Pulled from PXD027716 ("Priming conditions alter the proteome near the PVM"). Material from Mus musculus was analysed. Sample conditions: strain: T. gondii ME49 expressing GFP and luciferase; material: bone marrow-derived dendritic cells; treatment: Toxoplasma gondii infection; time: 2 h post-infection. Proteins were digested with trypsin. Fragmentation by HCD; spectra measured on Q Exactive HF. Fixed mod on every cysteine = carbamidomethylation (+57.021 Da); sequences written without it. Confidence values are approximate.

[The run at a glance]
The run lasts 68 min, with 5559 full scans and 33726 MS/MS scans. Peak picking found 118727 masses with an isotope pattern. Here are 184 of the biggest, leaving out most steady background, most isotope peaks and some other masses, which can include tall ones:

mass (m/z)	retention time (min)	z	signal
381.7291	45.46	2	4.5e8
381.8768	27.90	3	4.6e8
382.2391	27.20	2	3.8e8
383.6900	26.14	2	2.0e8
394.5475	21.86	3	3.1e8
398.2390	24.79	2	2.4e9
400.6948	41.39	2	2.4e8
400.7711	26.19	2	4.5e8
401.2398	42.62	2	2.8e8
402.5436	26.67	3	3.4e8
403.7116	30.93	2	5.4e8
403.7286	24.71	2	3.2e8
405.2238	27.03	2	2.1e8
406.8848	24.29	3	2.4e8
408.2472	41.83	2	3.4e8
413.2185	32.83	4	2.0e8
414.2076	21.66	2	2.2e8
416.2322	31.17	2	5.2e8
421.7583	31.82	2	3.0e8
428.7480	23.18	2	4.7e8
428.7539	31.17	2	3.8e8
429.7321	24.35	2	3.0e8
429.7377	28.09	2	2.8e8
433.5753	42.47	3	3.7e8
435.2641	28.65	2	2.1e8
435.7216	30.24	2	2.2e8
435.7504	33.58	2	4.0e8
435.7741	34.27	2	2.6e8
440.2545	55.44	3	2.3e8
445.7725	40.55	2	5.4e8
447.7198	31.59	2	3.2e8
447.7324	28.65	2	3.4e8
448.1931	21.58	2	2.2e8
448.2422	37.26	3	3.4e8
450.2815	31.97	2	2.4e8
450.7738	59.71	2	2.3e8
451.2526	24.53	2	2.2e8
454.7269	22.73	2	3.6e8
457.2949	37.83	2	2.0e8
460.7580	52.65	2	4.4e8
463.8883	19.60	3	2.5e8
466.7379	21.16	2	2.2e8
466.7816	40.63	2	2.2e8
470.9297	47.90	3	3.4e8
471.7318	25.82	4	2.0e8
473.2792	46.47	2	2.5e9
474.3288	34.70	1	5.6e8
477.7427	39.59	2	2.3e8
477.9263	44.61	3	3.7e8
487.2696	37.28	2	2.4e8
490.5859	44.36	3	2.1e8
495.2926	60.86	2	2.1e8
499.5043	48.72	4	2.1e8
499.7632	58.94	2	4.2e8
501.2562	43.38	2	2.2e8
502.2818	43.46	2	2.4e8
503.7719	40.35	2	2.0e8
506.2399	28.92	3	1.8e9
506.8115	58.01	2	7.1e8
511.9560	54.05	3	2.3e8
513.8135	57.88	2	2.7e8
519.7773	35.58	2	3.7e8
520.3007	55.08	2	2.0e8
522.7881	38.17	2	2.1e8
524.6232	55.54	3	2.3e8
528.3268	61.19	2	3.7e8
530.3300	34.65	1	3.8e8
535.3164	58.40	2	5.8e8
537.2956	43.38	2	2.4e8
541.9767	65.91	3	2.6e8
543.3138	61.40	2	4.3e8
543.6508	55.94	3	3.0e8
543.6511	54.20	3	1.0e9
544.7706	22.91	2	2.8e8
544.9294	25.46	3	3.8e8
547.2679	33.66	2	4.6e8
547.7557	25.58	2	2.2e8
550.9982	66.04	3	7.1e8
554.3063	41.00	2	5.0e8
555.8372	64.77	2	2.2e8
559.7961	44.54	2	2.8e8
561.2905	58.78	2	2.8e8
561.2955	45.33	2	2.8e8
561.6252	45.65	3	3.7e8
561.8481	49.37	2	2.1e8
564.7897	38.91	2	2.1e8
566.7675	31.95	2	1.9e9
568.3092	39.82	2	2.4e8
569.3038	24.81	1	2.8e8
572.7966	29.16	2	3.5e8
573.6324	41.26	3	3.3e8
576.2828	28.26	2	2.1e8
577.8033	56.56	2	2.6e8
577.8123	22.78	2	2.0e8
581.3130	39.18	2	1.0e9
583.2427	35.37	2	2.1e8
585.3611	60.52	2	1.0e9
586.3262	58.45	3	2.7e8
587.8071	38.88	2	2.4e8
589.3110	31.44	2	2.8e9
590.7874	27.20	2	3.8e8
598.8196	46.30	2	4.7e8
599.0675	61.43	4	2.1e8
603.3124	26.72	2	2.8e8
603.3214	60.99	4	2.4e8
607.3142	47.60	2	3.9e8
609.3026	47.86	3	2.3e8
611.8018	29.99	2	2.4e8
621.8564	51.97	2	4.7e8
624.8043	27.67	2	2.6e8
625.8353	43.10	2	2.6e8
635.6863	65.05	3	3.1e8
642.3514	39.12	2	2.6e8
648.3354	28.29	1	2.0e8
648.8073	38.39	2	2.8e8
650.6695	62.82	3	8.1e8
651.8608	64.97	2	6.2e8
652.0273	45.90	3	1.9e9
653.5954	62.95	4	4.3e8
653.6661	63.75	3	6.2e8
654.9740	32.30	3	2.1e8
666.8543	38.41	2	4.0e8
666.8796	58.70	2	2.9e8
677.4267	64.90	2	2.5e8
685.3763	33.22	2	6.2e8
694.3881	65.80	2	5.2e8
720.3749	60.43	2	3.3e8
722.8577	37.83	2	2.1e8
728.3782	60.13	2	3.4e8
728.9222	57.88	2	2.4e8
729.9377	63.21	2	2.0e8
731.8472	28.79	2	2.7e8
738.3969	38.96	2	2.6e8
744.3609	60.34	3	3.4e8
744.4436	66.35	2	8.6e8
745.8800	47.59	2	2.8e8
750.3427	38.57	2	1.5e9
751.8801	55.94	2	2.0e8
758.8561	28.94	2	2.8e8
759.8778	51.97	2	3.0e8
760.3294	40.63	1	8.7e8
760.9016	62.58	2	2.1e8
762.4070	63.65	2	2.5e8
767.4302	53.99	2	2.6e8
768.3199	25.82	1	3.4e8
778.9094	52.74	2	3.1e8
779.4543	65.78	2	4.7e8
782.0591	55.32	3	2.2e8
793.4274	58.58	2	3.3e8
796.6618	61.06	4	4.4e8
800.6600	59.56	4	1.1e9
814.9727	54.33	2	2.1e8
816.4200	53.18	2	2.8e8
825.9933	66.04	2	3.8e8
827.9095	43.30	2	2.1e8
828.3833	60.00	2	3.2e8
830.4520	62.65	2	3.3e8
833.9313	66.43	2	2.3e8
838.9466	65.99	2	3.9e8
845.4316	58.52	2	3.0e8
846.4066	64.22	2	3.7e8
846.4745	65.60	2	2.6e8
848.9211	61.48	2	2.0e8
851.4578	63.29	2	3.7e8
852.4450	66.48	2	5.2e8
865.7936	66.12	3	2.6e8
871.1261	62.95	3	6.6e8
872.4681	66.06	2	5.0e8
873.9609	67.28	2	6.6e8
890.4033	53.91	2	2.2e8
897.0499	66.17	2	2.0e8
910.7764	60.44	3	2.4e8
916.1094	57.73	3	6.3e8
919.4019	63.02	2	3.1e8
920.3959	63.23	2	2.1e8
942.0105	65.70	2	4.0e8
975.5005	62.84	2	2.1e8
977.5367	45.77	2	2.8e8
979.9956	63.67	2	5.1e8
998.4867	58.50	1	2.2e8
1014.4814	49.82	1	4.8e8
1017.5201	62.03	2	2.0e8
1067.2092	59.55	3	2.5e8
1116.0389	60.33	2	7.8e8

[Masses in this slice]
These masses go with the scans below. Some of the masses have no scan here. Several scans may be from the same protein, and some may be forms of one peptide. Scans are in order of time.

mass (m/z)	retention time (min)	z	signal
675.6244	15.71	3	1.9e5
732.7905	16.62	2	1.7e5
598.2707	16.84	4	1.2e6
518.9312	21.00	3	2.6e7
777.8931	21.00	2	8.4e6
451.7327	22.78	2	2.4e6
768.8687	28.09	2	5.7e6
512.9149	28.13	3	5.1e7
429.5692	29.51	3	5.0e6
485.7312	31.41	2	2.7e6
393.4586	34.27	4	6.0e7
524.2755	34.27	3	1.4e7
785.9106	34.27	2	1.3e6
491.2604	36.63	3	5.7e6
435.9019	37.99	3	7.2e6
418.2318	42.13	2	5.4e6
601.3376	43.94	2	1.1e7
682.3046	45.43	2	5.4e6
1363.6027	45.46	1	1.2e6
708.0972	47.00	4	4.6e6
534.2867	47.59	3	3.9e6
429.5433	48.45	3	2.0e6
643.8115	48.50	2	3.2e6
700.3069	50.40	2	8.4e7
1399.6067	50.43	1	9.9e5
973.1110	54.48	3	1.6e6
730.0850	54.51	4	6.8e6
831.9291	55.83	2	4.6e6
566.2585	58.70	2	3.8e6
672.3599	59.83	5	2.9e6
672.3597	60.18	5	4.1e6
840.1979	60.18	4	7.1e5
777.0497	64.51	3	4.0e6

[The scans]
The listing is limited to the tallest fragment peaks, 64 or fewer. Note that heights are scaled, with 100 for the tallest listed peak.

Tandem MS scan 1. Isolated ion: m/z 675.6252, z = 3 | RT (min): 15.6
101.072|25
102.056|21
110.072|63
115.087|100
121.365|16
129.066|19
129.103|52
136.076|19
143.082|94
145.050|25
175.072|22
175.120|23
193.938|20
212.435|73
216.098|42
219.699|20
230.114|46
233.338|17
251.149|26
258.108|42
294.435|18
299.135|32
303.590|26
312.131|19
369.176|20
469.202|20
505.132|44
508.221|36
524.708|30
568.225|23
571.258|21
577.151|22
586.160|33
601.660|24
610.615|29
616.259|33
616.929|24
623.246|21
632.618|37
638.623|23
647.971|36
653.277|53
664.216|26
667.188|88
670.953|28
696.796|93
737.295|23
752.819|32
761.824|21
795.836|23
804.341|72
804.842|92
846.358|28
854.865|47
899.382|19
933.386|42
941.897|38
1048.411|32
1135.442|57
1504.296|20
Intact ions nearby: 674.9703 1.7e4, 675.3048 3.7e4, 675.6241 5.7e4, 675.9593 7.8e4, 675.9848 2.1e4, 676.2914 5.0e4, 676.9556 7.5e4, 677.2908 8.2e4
Candidate peptides:
1. AASSTSQSGLSN[+0.9840]SSHNCSNK (0.85)
2. AASSTSQSGLSNSSHN[+0.9840]CSNK (0.15)
The fragments leave the site open.
Source protein: Hyccin (Hycc1, Q6P9N1)
Ion assignments (best match): [(101.072, "immonium Q"), (110.072, "immonium H"), (115.087, "a2"), (129.103, "y1-H2O"), (143.082, "b2"), (175.072, "int(SS)"), (216.098, "int(SQ)"), (230.114, "b3"), (299.135, "b4-H2O"), (312.131, "int(SSH)"), (508.221, "y4"), (524.708, "y9(2+)"), (568.225, "y10(2+)"), (616.259, "b7-NH3"), (653.277, "y12(2+)"), (696.796, "y13(2+)"), (795.836, "y15-NH3(2+)"), (804.341, "y15(2+)"), (804.842, "y15(2+)+i"), (846.358, "y7"), (854.865, "y16(2+)"), (933.386, "y8"), (941.897, "y18(2+)"), (1048.411, "y9"), (1135.442, "y10")]

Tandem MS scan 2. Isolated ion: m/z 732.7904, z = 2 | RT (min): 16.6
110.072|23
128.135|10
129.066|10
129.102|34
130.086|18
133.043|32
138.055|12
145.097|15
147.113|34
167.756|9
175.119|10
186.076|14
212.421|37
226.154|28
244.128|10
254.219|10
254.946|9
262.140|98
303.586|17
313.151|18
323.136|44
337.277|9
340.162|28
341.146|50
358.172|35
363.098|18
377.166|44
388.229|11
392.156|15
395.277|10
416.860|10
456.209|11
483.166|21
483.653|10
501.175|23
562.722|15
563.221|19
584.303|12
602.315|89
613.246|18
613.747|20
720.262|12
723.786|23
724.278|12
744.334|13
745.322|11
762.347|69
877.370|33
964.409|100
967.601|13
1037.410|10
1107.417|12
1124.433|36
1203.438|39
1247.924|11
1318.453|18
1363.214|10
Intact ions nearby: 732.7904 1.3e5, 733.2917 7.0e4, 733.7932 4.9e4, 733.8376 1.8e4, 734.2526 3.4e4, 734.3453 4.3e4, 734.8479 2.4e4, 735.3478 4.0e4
Candidate peptides:
1. [-17.0265]-QGATCSDCPKDDK (0.99)
Source protein: Glioma pathogenesis-related protein 1 (Glipr1, Q9CWG1)
Ion assignments: [(129.066, "int(GA)"), (129.102, "y1-H2O"), (130.086, "y1-NH3"), (133.043, "immonium C(cam)"), (147.113, "y1"), (226.154, "int(PK)"), (244.128, "y2-H2O"), (262.140, "y2"), (313.151, "a4"), (323.136, "b4-H2O"), (341.146, "b4"), (363.098, "int(CSD)"), (377.166, "y3"), (456.209, "int(PKDD)"), (483.166, "b5-H2O"), (501.175, "b5"), (562.722, "y9(2+)"), (563.221, "y9(2+)+i"), (584.303, "y5-H2O"), (602.315, "y5"), (613.246, "y10(2+)"), (613.747, "y10(2+)+i"), (723.786, "prec-H2O(2+)"), (724.278, "prec-NH3(2+)"), (744.334, "y6-H2O"), (745.322, "y6-NH3"), (762.347, "y6"), (877.370, "y7"), (964.409, "y8"), (1107.417, "y9-NH3"), (1124.433, "y9"), (1203.438, "b11"), (1318.453, "b12")]

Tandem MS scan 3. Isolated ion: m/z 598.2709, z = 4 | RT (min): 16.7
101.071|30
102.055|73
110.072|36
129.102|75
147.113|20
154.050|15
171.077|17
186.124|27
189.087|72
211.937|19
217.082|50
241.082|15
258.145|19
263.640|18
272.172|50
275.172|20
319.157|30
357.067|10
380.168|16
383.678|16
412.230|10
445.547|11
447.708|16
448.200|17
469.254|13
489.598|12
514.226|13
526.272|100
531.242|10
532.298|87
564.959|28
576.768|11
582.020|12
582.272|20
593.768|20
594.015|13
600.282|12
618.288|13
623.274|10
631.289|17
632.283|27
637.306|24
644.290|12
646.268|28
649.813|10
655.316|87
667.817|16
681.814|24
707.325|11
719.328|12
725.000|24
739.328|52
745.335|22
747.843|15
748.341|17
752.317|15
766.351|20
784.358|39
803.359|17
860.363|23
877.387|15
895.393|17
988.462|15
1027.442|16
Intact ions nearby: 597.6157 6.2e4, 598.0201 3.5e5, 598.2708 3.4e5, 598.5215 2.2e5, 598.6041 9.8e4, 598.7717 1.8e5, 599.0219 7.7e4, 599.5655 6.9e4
Candidate peptides: no reliable match

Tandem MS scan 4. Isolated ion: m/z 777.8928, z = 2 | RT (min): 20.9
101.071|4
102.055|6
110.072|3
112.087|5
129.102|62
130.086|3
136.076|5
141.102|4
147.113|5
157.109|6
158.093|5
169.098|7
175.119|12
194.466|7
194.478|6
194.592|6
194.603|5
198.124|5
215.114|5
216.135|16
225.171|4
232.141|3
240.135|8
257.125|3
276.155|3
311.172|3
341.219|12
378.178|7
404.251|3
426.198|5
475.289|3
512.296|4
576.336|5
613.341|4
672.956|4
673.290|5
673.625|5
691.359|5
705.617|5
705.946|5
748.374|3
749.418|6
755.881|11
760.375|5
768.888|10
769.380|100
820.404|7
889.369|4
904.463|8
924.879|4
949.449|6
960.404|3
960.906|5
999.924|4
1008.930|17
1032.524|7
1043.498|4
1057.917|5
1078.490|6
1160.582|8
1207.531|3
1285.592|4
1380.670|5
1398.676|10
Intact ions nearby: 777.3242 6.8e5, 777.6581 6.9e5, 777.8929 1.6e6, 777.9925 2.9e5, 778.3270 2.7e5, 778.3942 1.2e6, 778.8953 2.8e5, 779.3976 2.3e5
Candidate peptides:
1. RINQTYQQQYGR (0.99)
Source protein: Annexin A4 (Anxa4, P97429)
Ion assignments: [(101.071, "immonium Q"), (112.087, "immonium R-NH3"), (136.076, "immonium Y"), (157.109, "y1-H2O"), (158.093, "y1-NH3"), (175.119, "y1"), (215.114, "y2-NH3"), (232.141, "y2"), (378.178, "y3-NH3"), (512.296, "b4"), (613.341, "b5"), (768.888, "prec-H2O(2+)"), (769.380, "prec-NH3(2+)"), (904.463, "b7"), (1032.524, "b8"), (1043.498, "y8"), (1160.582, "b9"), (1285.592, "y10"), (1380.670, "b11"), (1398.676, "y11")]

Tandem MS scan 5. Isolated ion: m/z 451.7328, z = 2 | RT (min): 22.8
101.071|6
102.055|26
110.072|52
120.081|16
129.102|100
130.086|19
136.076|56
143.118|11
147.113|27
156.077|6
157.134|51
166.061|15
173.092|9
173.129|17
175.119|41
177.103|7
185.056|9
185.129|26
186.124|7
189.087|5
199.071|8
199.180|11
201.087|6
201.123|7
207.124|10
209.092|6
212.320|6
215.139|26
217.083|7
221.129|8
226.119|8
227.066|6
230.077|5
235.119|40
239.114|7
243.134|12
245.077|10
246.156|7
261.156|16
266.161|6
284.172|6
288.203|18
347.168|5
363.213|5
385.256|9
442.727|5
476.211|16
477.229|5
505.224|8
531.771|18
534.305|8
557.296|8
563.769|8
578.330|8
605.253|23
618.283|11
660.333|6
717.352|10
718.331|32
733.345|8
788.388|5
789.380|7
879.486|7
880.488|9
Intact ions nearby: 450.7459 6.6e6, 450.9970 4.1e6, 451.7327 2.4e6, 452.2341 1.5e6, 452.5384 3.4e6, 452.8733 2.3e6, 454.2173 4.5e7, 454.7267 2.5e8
Candidate peptides:
1. AIIEEGDR (0.95)
Source protein: DnaJ heat shock protein family (Hsp40) member C13 (Dnajc13, D4AFX7)
Ion assignments: [(102.055, "immonium E"), (157.134, "a2"), (175.119, "y1"), (185.129, "b2"), (347.168, "y3"), (442.727, "prec-H2O(2+)"), (476.211, "y4"), (605.253, "y5"), (718.331, "y6")]

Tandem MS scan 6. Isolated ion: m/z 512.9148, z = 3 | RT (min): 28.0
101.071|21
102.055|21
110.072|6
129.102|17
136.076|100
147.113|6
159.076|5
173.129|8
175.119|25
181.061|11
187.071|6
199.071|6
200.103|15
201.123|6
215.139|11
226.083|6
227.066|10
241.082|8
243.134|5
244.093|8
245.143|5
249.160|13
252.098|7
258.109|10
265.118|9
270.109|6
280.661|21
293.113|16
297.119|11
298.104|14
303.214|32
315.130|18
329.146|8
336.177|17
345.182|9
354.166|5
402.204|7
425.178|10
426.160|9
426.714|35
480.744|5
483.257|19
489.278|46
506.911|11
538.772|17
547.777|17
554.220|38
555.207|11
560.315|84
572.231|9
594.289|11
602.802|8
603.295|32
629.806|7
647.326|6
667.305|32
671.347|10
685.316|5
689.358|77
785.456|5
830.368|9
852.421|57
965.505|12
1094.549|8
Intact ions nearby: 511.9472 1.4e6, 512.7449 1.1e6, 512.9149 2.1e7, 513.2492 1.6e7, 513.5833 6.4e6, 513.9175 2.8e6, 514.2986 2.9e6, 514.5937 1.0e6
Candidate peptides:
1. QDAQELYEAGEKR (0.99)
Source protein: Annexin A4 (Anxa4, P97429)
Ion assignments: [(101.071, "a1"), (102.055, "immonium E"), (136.076, "immonium Y"), (159.076, "int(DA-CO)"), (175.119, "y1"), (187.071, "int(DA)"), (200.103, "int(AQ)"), (215.139, "int(EL-CO)"), (226.083, "b2-H2O"), (227.066, "b2-NH3"), (243.134, "int(EL)"), (244.093, "b2"), (245.143, "y4(2+)"), (258.109, "int(QE)"), (265.118, "int(YE-CO)"), (280.661, "y5(2+)"), (293.113, "int(YE)"), (297.119, "b3-H2O"), (298.104, "b3-NH3"), (303.214, "y2"), (315.130, "b3"), (329.146, "int(AQE)"), (336.177, "y6-H2O(2+)"), (345.182, "y6(2+)"), (425.178, "b4-H2O"), (426.160, "b4-NH3"), (426.714, "y7(2+)"), (483.257, "y8(2+)"), (489.278, "y4"), (506.911, "prec-H2O(3+)"), (538.772, "y9-H2O(2+)"), (547.777, "y9(2+)"), (554.220, "b5-H2O"), (555.207, "b5-NH3"), (560.315, "y5"), (572.231, "b5"), (602.802, "y10-H2O(2+)"), (603.295, "y10-NH3(2+)"), (647.326, "y11(2+)"), (667.305, "b6-H2O"), (671.347, "y6-H2O"), (685.316, "b6"), (689.358, "y6"), (830.368, "b7-H2O"), (852.421, "y7"), (965.505, "y8"), (1094.549, "y9")]

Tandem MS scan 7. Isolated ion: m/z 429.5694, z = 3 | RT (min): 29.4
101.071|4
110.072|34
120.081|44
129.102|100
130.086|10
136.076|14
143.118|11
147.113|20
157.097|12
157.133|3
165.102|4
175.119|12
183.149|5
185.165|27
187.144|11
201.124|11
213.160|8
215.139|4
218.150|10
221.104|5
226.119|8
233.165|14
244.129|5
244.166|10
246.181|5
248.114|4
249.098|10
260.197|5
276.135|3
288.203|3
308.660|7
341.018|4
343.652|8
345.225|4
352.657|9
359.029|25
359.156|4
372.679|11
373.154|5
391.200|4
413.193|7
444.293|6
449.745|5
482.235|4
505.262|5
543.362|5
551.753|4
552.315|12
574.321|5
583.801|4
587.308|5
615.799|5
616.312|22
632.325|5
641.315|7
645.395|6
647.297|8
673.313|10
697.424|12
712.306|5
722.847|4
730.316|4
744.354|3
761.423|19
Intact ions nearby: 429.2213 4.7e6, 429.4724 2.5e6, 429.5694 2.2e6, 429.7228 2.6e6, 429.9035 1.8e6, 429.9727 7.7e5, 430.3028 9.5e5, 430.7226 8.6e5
Candidate peptides:
1. LFQHPSM[+15.9949]AIVK (0.99)
Source protein: DnaJ heat shock protein family (Hsp40) member C13 (Dnajc13, D4AFX7)
Ion assignments: [(101.071, "immonium Q"), (110.072, "immonium H"), (120.081, "immonium F"), (129.102, "y1-H2O"), (130.086, "y1-NH3"), (147.113, "y1"), (233.165, "a2"), (246.181, "y2"), (413.193, "int(FQH)"), (449.745, "y8(2+)"), (505.262, "y9-NH3(2+)"), (587.308, "y10(2+)"), (697.424, "y7-CH4SO"), (761.423, "y7")]

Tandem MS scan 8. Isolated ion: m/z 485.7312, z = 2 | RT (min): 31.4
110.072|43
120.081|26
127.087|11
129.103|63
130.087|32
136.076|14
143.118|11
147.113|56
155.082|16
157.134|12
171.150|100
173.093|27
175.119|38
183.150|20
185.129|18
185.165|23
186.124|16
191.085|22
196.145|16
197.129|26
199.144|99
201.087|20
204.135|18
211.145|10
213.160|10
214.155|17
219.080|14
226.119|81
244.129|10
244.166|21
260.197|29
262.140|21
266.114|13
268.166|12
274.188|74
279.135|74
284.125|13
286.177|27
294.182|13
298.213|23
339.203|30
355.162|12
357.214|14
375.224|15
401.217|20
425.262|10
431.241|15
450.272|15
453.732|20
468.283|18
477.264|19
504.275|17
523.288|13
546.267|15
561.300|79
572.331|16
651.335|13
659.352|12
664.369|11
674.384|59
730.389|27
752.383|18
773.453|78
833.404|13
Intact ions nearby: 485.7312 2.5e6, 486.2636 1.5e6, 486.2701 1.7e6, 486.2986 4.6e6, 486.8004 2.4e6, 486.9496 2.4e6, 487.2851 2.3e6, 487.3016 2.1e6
Candidate peptides:
1. M[+15.9949]ATFEIDK (0.90)
Source protein: Insulin-degrading enzyme (Ide, Q9JHR7)
Ion assignments: [(120.081, "immonium F"), (129.103, "y1-H2O"), (130.087, "y1-NH3"), (147.113, "y1"), (155.082, "b2-CH4SO"), (191.085, "a2"), (219.080, "b2"), (244.129, "y2-H2O"), (262.140, "y2"), (357.214, "y3-H2O"), (375.224, "y3"), (453.732, "prec-CH4SO(2+)"), (651.335, "y5"), (752.383, "y6")]
Further peaks fit a co-eluting peptide: VVVLGSGGVGK [z=2] - b2 199.144, y2 204.135, b3 298.213, y6 504.275, y7 561.300, y8 674.384, y9 773.453

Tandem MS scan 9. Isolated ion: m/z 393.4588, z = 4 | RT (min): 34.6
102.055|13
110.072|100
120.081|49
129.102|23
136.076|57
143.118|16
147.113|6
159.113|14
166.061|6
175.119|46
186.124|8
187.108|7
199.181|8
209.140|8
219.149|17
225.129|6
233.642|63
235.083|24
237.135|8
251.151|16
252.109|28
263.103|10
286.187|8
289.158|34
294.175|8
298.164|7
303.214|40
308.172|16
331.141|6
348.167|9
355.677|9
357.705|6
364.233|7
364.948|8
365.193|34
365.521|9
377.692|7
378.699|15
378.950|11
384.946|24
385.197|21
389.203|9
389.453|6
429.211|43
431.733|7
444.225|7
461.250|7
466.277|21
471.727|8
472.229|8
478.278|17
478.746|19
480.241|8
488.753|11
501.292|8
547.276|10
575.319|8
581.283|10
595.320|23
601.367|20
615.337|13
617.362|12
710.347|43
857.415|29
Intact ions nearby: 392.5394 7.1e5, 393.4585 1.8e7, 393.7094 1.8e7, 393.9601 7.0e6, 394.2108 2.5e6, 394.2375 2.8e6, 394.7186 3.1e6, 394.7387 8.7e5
Candidate peptides:
1. NHLLHVFDEYKR (0.99)
Source protein: Annexin A4 (Anxa4, P97429)
Ion assignments: [(102.055, "immonium E"), (110.072, "immonium H"), (120.081, "immonium F"), (136.076, "immonium Y"), (175.119, "y1"), (209.140, "int(HV-CO)"), (225.129, "y3-NH3(2+)"), (233.642, "y3(2+)"), (235.083, "b2-NH3"), (237.135, "int(HV)"), (251.151, "int(HL)"), (252.109, "b2"), (263.103, "int(FD)"), (286.187, "y2-NH3"), (289.158, "y4-H2O(2+)"), (298.164, "y4(2+)"), (303.214, "y2"), (308.172, "b5(2+)"), (348.167, "b3-NH3"), (355.677, "y5(2+)"), (357.705, "b6(2+)"), (364.233, "int(HLL)"), (364.948, "y11(4+)"), (365.193, "b3"), (389.203, "prec-NH3(4+)"), (389.453, "prec-NH3(4+)+i"), (429.211, "y6(2+)"), (461.250, "b4-NH3"), (466.277, "y3"), (478.278, "b4"), (478.746, "y7(2+)"), (480.241, "b8-NH3(2+)"), (488.753, "b8(2+)"), (501.292, "int(HLLH)"), (547.276, "y8(2+)"), (595.320, "y4"), (615.337, "b5"), (710.347, "y5"), (857.415, "y6")]

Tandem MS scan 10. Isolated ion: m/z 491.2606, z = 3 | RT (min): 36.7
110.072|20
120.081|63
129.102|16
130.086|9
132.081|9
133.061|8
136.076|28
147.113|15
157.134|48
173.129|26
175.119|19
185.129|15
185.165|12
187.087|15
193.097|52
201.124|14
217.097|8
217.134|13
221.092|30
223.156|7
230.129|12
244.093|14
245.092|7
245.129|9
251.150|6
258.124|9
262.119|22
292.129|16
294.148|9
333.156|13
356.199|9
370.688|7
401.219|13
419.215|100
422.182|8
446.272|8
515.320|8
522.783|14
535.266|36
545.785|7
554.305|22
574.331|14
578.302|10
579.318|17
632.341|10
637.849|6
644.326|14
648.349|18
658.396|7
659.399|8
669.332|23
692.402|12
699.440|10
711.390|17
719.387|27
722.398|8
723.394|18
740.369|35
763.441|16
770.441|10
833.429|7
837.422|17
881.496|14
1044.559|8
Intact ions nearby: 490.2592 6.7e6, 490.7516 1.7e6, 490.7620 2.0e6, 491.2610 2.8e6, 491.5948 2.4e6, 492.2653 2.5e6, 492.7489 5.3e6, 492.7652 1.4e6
Candidate peptides:
1. ALDQYGLHQASIR (0.99)
Source protein: G-protein coupled receptor 84 (Gpr84, Q8CIM5)
Ion assignments: [(110.072, "immonium H"), (136.076, "immonium Y"), (157.134, "a2"), (175.119, "y1"), (185.129, "b2"), (356.199, "y6(2+)"), (446.272, "y4"), (522.783, "y9(2+)"), (574.331, "y5"), (578.302, "y10-NH3(2+)"), (644.326, "y11(2+)"), (711.390, "y6"), (881.496, "y8"), (1044.559, "y9")]

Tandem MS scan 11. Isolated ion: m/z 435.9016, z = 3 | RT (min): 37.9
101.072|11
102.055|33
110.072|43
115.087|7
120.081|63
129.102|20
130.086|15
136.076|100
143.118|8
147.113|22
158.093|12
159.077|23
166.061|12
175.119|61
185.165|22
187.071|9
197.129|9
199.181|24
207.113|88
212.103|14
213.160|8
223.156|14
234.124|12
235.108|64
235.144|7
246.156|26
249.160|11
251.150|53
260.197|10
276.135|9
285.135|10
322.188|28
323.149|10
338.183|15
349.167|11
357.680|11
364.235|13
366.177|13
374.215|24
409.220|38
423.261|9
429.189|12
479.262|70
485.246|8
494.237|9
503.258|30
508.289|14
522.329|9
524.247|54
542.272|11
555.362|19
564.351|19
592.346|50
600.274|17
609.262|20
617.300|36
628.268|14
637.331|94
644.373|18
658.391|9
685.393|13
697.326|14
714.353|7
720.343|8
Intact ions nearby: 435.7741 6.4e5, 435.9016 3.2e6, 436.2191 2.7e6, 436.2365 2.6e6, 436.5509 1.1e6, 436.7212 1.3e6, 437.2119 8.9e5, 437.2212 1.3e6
Candidate peptides:
1. IHIDLPNEQAR (0.99)
Source protein: 26S proteasome regulatory subunit 10B (Psmc6, P62334)
Ion assignments: [(101.072, "immonium Q"), (102.055, "immonium E"), (110.072, "immonium H"), (158.093, "y1-NH3"), (175.119, "y1"), (223.156, "a2"), (246.156, "y2"), (251.150, "b2"), (349.167, "y6-NH3(2+)"), (357.680, "y6(2+)"), (364.235, "b3"), (366.177, "int(HID)"), (374.215, "y3"), (479.262, "b4"), (485.246, "y4-H2O"), (503.258, "y4"), (564.351, "a5"), (592.346, "b5"), (600.274, "y5-NH3"), (617.300, "y5"), (697.326, "y6-NH3"), (714.353, "y6")]

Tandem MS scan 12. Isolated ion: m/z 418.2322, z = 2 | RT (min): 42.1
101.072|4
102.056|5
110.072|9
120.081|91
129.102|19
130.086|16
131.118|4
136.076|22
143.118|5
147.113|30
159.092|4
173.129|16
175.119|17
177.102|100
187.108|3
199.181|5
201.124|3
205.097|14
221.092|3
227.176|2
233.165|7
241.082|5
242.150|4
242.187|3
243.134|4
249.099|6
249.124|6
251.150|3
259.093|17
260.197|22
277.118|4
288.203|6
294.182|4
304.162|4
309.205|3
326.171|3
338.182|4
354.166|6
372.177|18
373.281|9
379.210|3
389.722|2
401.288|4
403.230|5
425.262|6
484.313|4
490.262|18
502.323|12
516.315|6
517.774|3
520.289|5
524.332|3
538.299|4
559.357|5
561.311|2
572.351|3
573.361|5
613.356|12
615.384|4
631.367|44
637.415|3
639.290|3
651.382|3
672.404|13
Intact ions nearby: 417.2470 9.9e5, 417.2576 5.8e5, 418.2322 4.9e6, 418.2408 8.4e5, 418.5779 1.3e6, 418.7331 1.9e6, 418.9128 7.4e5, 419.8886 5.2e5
Candidate peptides:
1. GFEEIIK (0.99)
Source protein: Mitochondrial import receptor subunit TOM70 (Tomm70, Q9CZW5)
Ion assignments: [(102.056, "immonium E"), (120.081, "immonium F"), (129.102, "y1-H2O"), (130.086, "y1-NH3"), (147.113, "y1"), (177.102, "a2"), (199.181, "int(II-CO)"), (205.097, "b2"), (227.176, "int(II)"), (241.082, "int(EE-H2O)"), (242.187, "y2-H2O"), (243.134, "int(EI)"), (249.124, "int(FE-CO)"), (259.093, "int(EE)"), (260.197, "y2"), (277.118, "int(FE)"), (354.166, "int(EEI-H2O)"), (372.177, "int(EEI)"), (373.281, "y3"), (389.722, "y6(2+)"), (484.313, "y4-H2O"), (502.323, "y4"), (613.356, "y5-H2O"), (631.367, "y5")]

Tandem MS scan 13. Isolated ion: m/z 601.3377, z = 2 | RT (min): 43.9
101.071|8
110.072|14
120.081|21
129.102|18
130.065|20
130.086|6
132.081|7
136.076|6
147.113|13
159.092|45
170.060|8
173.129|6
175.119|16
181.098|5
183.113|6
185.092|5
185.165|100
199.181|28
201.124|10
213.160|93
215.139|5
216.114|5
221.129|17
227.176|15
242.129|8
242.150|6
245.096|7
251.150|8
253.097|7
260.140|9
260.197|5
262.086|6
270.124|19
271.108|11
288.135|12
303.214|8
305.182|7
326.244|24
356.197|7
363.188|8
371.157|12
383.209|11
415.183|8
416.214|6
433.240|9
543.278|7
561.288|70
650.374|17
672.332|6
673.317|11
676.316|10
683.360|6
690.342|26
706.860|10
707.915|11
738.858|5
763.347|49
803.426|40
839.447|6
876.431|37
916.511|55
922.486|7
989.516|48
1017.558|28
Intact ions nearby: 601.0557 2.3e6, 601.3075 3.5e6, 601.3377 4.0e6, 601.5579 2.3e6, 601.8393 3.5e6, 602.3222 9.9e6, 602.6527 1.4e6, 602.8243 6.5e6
Candidate peptides:
1. VLLISDPTTDK (0.99)
Source protein: Insulin-degrading enzyme (Ide, Q9JHR7)
Ion assignments: [(129.102, "y1-H2O"), (130.086, "y1-NH3"), (147.113, "y1"), (173.129, "int(IS-CO)"), (183.113, "int(IS-H2O)"), (185.165, "a2"), (199.181, "int(LL-CO)"), (201.124, "int(IS)"), (213.160, "b2"), (227.176, "int(LL)"), (326.244, "b3"), (363.188, "y3"), (415.183, "int(DPTT)"), (543.278, "y5-H2O"), (561.288, "y5"), (676.316, "y6"), (763.347, "y7"), (876.431, "y8"), (989.516, "y9")]

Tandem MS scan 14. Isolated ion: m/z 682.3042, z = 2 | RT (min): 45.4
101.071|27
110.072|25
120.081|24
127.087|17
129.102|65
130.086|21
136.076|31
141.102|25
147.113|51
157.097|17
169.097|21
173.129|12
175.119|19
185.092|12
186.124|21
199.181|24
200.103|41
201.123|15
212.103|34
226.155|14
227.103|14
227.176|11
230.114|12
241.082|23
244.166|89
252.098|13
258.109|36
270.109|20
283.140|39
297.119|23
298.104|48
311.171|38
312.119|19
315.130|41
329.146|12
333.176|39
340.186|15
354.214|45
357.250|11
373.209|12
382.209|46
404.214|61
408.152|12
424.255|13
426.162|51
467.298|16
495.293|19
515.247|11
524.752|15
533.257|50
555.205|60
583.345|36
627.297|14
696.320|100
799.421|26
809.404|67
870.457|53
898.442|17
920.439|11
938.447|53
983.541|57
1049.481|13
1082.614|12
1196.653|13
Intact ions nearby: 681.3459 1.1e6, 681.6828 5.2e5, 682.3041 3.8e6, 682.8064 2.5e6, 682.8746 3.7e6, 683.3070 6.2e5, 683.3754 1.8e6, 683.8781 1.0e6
Candidate peptides:
1. [-17.0265]-QDAQELYEAGEK (0.99)
Source protein: Annexin A4 (Anxa4, P97429)
Ion assignments: [(101.071, "immonium Q"), (129.102, "y1-H2O"), (130.086, "y1-NH3"), (136.076, "immonium Y"), (147.113, "y1"), (258.109, "int(EAG)"), (270.109, "a3"), (298.104, "b3"), (315.130, "int(DAQ)"), (329.146, "int(AQE)"), (333.176, "y3"), (404.214, "y4"), (408.152, "b4-H2O"), (426.162, "b4"), (515.247, "y5-H2O"), (524.752, "y9-H2O(2+)"), (533.257, "y5"), (555.205, "b5"), (696.320, "y6"), (809.404, "y7"), (920.439, "y8-H2O"), (938.447, "y8"), (1049.481, "y9-NH3")]

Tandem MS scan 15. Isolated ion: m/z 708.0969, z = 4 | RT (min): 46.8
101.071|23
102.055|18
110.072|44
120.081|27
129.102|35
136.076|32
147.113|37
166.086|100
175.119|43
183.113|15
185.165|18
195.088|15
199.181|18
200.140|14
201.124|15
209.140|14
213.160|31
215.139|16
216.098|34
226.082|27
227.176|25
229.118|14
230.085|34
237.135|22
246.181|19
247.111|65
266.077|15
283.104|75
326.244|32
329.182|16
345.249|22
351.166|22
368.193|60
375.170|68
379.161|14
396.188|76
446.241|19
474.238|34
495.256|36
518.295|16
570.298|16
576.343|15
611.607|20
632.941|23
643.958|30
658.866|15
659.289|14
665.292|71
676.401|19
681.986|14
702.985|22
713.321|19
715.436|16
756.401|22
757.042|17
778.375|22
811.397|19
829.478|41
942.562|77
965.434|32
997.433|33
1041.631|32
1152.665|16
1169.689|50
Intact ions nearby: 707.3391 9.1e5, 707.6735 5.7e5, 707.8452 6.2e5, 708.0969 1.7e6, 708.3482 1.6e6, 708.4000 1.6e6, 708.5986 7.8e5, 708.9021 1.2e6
Candidate peptides: not identified

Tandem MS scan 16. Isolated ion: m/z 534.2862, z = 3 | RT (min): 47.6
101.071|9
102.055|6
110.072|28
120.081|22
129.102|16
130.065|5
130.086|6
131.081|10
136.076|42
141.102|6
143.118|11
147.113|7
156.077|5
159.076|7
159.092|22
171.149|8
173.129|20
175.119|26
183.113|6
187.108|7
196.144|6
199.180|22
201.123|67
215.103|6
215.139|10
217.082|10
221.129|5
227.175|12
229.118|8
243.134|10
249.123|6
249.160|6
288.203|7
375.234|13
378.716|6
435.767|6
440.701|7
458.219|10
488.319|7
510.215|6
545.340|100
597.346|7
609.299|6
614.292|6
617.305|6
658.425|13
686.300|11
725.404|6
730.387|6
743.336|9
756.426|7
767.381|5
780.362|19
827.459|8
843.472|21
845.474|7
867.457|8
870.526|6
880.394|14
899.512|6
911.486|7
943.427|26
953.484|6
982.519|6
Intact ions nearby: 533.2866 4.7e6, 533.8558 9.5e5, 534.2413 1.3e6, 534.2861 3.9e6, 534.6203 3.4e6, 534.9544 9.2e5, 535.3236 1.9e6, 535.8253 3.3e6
Candidate peptides:
1. SAIEHAGNYIGISLR (0.99)
Source protein: DnaJ heat shock protein family (Hsp40) member C13 (Dnajc13, D4AFX7)
Ion assignments: [(102.055, "immonium E"), (110.072, "immonium H"), (131.081, "a2"), (136.076, "immonium Y"), (159.076, "b2"), (175.119, "y1"), (288.203, "y2"), (375.234, "y3"), (488.319, "y4"), (545.340, "y5"), (609.299, "b6"), (658.425, "y6"), (780.362, "b8"), (943.427, "b9")]

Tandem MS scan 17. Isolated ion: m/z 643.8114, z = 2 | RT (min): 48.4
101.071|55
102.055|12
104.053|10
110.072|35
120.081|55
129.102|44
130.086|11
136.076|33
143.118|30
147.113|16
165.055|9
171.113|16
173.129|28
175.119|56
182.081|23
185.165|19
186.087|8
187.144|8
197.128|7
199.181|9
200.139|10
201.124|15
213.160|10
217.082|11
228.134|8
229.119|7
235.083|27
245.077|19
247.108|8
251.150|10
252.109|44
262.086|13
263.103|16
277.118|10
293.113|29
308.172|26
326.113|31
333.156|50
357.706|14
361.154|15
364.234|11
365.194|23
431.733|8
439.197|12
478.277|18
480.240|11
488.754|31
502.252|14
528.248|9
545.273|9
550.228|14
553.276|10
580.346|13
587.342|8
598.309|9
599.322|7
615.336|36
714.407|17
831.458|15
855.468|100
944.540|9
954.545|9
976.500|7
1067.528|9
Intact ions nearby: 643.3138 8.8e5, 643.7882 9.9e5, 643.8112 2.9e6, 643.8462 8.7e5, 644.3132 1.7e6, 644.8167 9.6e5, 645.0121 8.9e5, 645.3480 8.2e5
Relative to scan 9, the neutral mass is about 284.20 Da lighter. Shared peaks include scan 9's b2, b3, b4, b5, b5(2+), b6(2+) and b8(2+). Shifted by that mass: that scan's y3 to 182.081 (y1 here).
Candidate peptides:
1. NHLLHVFDEY (0.99)
Source protein: Annexin A4 (Anxa4, P97429)
Ion assignments: [(102.055, "immonium E"), (110.072, "immonium H"), (120.081, "immonium F"), (136.076, "immonium Y"), (182.081, "y1"), (235.083, "b2-NH3"), (252.109, "b2"), (293.113, "y2-H2O"), (308.172, "b5(2+)"), (357.706, "b6(2+)"), (364.234, "int(HLL)"), (365.194, "b3"), (478.277, "b4"), (480.240, "b8-NH3(2+)"), (488.754, "b8(2+)"), (553.276, "b9(2+)"), (587.342, "a5"), (598.309, "b5-NH3"), (615.336, "b5"), (714.407, "b6"), (976.500, "b8")]

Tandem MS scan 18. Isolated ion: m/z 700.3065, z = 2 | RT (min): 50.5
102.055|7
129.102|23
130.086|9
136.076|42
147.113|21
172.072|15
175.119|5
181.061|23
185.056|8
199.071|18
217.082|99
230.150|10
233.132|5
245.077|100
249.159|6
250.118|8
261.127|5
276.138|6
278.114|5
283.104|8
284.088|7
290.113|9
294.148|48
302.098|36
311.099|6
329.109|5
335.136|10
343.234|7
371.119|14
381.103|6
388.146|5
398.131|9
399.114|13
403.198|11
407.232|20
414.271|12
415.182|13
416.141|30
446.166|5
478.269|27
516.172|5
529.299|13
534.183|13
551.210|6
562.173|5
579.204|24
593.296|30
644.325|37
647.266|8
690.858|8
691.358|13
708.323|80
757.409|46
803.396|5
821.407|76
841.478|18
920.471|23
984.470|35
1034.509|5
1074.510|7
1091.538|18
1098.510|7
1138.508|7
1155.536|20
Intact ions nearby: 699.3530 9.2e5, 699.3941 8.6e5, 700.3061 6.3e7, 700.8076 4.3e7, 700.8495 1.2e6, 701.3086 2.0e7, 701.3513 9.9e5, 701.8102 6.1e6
Candidate peptides:
1. DEGNYLDDALM[+15.9949]K (0.99)
Source protein: Annexin A4 (Anxa4, P97429)
Ion assignments: [(102.055, "immonium E"), (129.102, "y1-H2O"), (130.086, "y1-NH3"), (136.076, "immonium Y"), (147.113, "y1"), (172.072, "int(GN)"), (217.082, "a2"), (230.150, "y2-CH4SO"), (233.132, "int(LM[+15.9949]-CO)"), (245.077, "b2"), (250.118, "int(NY-CO)"), (261.127, "int(LM[+15.9949])"), (276.138, "y2-H2O"), (278.114, "int(NY)"), (284.088, "b3-H2O"), (294.148, "y2"), (302.098, "b3"), (335.136, "int(GNY)"), (343.234, "y3-CH4SO"), (388.146, "a4"), (398.131, "b4-H2O"), (399.114, "b4-NH3"), (407.232, "y3"), (414.271, "y4-CH4SO"), (415.182, "int(LDDA)"), (416.141, "b4"), (478.269, "y4"), (529.299, "y5-CH4SO"), (551.210, "a5"), (562.173, "b5-NH3"), (579.204, "b5"), (593.296, "y5"), (644.325, "y6-CH4SO"), (708.323, "y6"), (757.409, "y7-CH4SO"), (803.396, "y7-H2O"), (821.407, "y7"), (920.471, "y8-CH4SO"), (984.470, "y8"), (1034.509, "y9-CH4SO"), (1091.538, "y10-CH4SO"), (1098.510, "y9"), (1138.508, "y10-NH3"), (1155.536, "y10")]

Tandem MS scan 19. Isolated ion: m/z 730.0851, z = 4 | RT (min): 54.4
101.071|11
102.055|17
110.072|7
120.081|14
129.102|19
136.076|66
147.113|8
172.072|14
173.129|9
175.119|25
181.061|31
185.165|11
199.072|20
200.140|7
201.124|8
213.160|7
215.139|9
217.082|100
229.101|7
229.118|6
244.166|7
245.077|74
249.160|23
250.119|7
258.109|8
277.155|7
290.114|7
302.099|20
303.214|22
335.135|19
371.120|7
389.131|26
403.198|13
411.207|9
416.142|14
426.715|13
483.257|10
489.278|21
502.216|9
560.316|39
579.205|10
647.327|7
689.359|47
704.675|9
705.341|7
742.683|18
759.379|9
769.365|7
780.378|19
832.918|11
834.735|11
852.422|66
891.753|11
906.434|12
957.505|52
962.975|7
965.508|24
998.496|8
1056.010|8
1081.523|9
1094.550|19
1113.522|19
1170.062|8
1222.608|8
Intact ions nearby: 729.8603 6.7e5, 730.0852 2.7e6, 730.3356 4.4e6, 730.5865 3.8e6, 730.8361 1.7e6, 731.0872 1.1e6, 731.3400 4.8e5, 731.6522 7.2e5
Against scan 18, this peptide measures about 1517.71 Da heavier. Shared peaks include that scan's b2, b3, b4 and b5.
Candidate peptides:
1. DEGNYLDDALM[+15.9949]KQDAQELYEAGEKR (0.99)
Source protein: Annexin A4 (Anxa4, P97429)
Ion assignments: [(101.071, "immonium Q"), (102.055, "immonium E"), (136.076, "immonium Y"), (172.072, "int(GN)"), (175.119, "y1"), (201.124, "int(LD-CO)"), (217.082, "a2"), (229.118, "int(LD)"), (245.077, "b2"), (249.160, "int(YL-CO)"), (258.109, "int(QE)"), (277.155, "int(YL)"), (302.099, "b3"), (303.214, "y2"), (335.135, "int(GNY)"), (416.142, "b4"), (426.715, "y7(2+)"), (483.257, "y8(2+)"), (489.278, "y4"), (560.316, "y5"), (579.205, "b5"), (647.327, "y11(2+)"), (689.359, "y6"), (742.683, "y19(3+)"), (780.378, "y20(3+)"), (832.918, "y14(2+)"), (834.735, "y21(3+)"), (852.422, "y7"), (891.753, "y23(3+)"), (906.434, "y15(2+)"), (962.975, "y16(2+)"), (965.508, "y8"), (998.496, "y17(2+)"), (1056.010, "y18(2+)"), (1081.523, "y19-CH4SO(2+)"), (1094.550, "y9"), (1113.522, "y19(2+)"), (1170.062, "y20(2+)"), (1222.608, "y10")]

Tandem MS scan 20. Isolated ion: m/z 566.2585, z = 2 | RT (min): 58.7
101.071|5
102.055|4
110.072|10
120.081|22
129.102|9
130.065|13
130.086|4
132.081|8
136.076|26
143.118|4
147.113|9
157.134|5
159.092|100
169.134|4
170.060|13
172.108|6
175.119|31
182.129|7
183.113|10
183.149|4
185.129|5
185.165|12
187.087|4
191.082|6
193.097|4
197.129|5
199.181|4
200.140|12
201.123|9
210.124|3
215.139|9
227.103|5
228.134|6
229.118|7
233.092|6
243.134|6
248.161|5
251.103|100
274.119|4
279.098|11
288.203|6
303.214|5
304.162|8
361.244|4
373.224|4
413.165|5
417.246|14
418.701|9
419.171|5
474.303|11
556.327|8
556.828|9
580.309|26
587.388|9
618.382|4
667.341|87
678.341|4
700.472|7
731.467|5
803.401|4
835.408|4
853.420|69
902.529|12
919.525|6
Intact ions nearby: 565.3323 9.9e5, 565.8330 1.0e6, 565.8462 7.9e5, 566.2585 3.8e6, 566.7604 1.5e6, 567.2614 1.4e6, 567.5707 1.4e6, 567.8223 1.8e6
Candidate peptides:
1. DYWSYLER (0.99)
Source protein: WD repeat-containing protein 91 (Wdr91, Q7TMQ7)
Ion assignments: [(102.055, "immonium E"), (136.076, "immonium Y"), (159.092, "immonium W"), (175.119, "y1"), (215.139, "int(LE-CO)"), (243.134, "int(LE)"), (251.103, "a2"), (274.119, "int(WS)"), (279.098, "b2"), (304.162, "y2"), (417.246, "y3"), (418.701, "y6-NH3(2+)"), (580.309, "y4"), (667.341, "y5"), (835.408, "y6-H2O"), (853.420, "y6")]

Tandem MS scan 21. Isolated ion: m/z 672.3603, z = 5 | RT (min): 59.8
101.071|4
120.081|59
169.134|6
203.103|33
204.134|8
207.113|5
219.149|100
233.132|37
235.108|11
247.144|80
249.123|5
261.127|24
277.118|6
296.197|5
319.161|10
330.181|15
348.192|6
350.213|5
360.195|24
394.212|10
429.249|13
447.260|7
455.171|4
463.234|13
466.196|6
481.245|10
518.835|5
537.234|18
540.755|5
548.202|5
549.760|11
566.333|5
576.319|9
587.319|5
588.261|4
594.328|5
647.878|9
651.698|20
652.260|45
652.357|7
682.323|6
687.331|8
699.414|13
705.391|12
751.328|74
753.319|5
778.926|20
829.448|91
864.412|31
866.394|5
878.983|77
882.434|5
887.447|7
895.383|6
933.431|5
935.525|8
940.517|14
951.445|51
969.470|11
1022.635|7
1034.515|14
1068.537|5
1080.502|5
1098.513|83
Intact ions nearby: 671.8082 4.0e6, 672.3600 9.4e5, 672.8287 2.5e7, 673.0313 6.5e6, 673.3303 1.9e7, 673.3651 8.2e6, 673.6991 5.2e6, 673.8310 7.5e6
Candidate peptides:
1. QAALGVM[+15.9949]QM[+15.9949]VEDTLIEHAHTKPLLPSQLVR (0.60)
Source protein: Insulin-degrading enzyme (Ide, Q9JHR7), if the peptide is right
Ion assignments: [(101.071, "a1"), (350.213, "y6(2+)"), (699.414, "y6"), (1022.635, "y9")]
Further peaks fit a co-eluting peptide: EFVSTVMEQFK [z=2] - b2 277.118, y5 682.323, y7 882.434, y8 969.470, y9 1068.537

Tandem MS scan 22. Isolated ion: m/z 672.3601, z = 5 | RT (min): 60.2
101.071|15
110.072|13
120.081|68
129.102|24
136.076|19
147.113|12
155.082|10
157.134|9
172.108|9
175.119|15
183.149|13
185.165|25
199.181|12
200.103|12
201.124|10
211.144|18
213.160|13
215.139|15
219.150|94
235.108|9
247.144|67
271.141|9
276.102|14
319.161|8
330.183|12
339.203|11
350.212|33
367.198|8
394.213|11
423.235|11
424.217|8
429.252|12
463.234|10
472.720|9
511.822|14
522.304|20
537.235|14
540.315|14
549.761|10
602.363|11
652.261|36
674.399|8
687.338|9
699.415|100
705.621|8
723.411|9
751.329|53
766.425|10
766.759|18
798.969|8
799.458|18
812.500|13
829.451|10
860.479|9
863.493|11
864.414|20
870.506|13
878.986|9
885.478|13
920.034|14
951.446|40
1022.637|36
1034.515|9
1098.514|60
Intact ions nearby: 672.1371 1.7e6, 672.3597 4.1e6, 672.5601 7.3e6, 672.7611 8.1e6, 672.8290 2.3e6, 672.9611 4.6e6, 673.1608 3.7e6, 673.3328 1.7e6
Candidate peptides:
1. QAALGVM[+15.9949]QM[+15.9949]VEDTLIEHAHTKPLLPSQLVR (0.99)
Source protein: Insulin-degrading enzyme (Ide, Q9JHR7)
Ion assignments: [(101.071, "a1"), (110.072, "immonium H"), (172.108, "a2"), (175.119, "y1"), (200.103, "b2"), (271.141, "b3"), (350.212, "y6(2+)"), (367.198, "b4-NH3"), (423.235, "b5-H2O"), (424.217, "b5-NH3"), (511.822, "y9(2+)"), (522.304, "b6-H2O"), (540.315, "b6"), (602.363, "y5"), (699.415, "y6"), (723.411, "y19(3+)"), (766.425, "y20(3+)"), (766.759, "y20(3+)+i"), (798.969, "y14(2+)"), (812.500, "y7"), (863.493, "y15(2+)"), (920.034, "y16(2+)"), (1022.637, "y9")]

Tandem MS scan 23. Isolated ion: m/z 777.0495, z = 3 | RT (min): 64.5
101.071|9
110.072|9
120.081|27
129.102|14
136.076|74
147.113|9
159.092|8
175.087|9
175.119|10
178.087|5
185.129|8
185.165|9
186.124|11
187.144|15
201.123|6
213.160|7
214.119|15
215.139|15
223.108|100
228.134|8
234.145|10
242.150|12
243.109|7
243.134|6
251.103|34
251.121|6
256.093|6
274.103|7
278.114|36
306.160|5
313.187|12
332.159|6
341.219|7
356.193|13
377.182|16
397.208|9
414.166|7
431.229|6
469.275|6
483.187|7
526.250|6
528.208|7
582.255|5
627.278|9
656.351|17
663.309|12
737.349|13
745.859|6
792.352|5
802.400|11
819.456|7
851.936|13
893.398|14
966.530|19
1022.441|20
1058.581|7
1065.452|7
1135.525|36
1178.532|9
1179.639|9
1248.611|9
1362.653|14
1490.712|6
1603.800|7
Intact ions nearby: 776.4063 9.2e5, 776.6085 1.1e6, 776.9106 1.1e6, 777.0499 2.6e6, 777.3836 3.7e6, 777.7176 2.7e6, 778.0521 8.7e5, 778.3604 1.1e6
Candidate peptides:
1. SYYNVVLQNILETEHEYSK (0.99)
Source protein: Rho guanine nucleotide exchange factor 7 (Arhgef7, Q9ES28)
Ion assignments: [(101.071, "immonium Q"), (110.072, "immonium H"), (129.102, "y1-H2O"), (136.076, "immonium Y"), (147.113, "y1"), (185.165, "int(VL-CO)"), (186.124, "int(NV-CO)"), (213.160, "int(VL)"), (214.119, "int(NV)"), (215.139, "int(LE-CO)"), (223.108, "a2"), (228.134, "int(NI)"), (234.145, "y2"), (242.150, "int(LQ)"), (243.109, "int(QN)"), (243.134, "int(LE)"), (251.103, "b2"), (278.114, "int(YN)"), (313.187, "int(NVV)"), (332.159, "y5(2+)"), (341.219, "int(VLQ)"), (356.193, "int(LQN)"), (377.182, "int(YNV)"), (397.208, "y3"), (414.166, "b3"), (469.275, "int(LQNI)"), (526.250, "y4"), (528.208, "b4"), (627.278, "b5"), (663.309, "y5"), (737.349, "y12-NH3(2+)"), (745.859, "y12(2+)"), (792.352, "y6"), (802.400, "y13(2+)"), (851.936, "y14(2+)"), (893.398, "y7"), (1022.441, "y8"), (1135.525, "y9"), (1248.611, "y10"), (1362.653, "y11"), (1490.712, "y12"), (1603.800, "y13")]

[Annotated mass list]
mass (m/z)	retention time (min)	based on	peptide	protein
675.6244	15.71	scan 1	AASSTSQSGLSN[+0.9840]SSHNCSNK (site uncertain)	Hycc1
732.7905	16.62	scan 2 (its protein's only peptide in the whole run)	[-17.0265]-QGATCSDCPKDDK	Glipr1 (rests on one peptide)
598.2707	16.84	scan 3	unassigned	-
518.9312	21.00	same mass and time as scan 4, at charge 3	RINQTYQQQYGR	Anxa4
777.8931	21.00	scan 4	RINQTYQQQYGR	Anxa4
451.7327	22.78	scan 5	AIIEEGDR	Dnajc13
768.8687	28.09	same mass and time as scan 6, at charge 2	QDAQELYEAGEKR	Anxa4
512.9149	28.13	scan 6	QDAQELYEAGEKR	Anxa4
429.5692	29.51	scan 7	LFQHPSM[+15.9949]AIVK	Dnajc13
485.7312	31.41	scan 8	M[+15.9949]ATFEIDK	Ide
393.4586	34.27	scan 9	NHLLHVFDEYKR	Anxa4
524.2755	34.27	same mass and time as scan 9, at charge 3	NHLLHVFDEYKR	Anxa4
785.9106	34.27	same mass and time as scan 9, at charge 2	NHLLHVFDEYKR	Anxa4
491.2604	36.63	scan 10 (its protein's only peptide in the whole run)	ALDQYGLHQASIR	Gpr84 (rests on one peptide)
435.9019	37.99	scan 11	IHIDLPNEQAR	Psmc6
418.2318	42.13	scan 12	GFEEIIK	Tomm70
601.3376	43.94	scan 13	VLLISDPTTDK	Ide
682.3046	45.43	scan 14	[-17.0265]-QDAQELYEAGEK	Anxa4
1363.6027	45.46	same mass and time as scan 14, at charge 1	[-17.0265]-QDAQELYEAGEK	Anxa4
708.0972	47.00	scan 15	unassigned	-
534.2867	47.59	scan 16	SAIEHAGNYIGISLR	Dnajc13
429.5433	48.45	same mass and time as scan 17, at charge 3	NHLLHVFDEY	Anxa4
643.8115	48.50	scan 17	NHLLHVFDEY	Anxa4
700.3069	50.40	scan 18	DEGNYLDDALM[+15.9949]K	Anxa4
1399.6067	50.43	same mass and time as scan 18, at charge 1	DEGNYLDDALM[+15.9949]K	Anxa4
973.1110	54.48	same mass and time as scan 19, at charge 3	DEGNYLDDALM[+15.9949]KQDAQELYEAGEKR	Anxa4
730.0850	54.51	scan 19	DEGNYLDDALM[+15.9949]KQDAQELYEAGEKR	Anxa4
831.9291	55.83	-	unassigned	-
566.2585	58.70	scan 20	DYWSYLER	Wdr91
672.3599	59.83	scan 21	QAALGVM[+15.9949]QM[+15.9949]VEDTLIEHAHTKPLLPSQLVR (uncertain)	Ide, if the peptide is right
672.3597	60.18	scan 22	QAALGVM[+15.9949]QM[+15.9949]VEDTLIEHAHTKPLLPSQLVR	Ide
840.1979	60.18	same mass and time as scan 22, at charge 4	QAALGVM[+15.9949]QM[+15.9949]VEDTLIEHAHTKPLLPSQLVR	Ide
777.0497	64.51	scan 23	SYYNVVLQNILETEHEYSK	Arhgef7

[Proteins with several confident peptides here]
- Scans 4, 6, 9, 14, 17, 18 and 19: 7 peptides of Annexin A4 (Anxa4, P97429). These scans cover residues 123-134, 161-185 and 203-214 of its 319 residues.
- Scans 5, 7 and 16: 3 peptides of DnaJ heat shock protein family (Hsp40) member C13 (Dnajc13, D4AFX7). These scans cover residues 193-207, 569-579 and 587-594 of its 2248 residues.
- Scans 8, 13 and 22: 3 peptides of Insulin-degrading enzyme (Ide, Q9JHR7). These scans cover residues 75-85, 649-656 and 736-765 of its 1019 residues. Scan 21 may belong here too.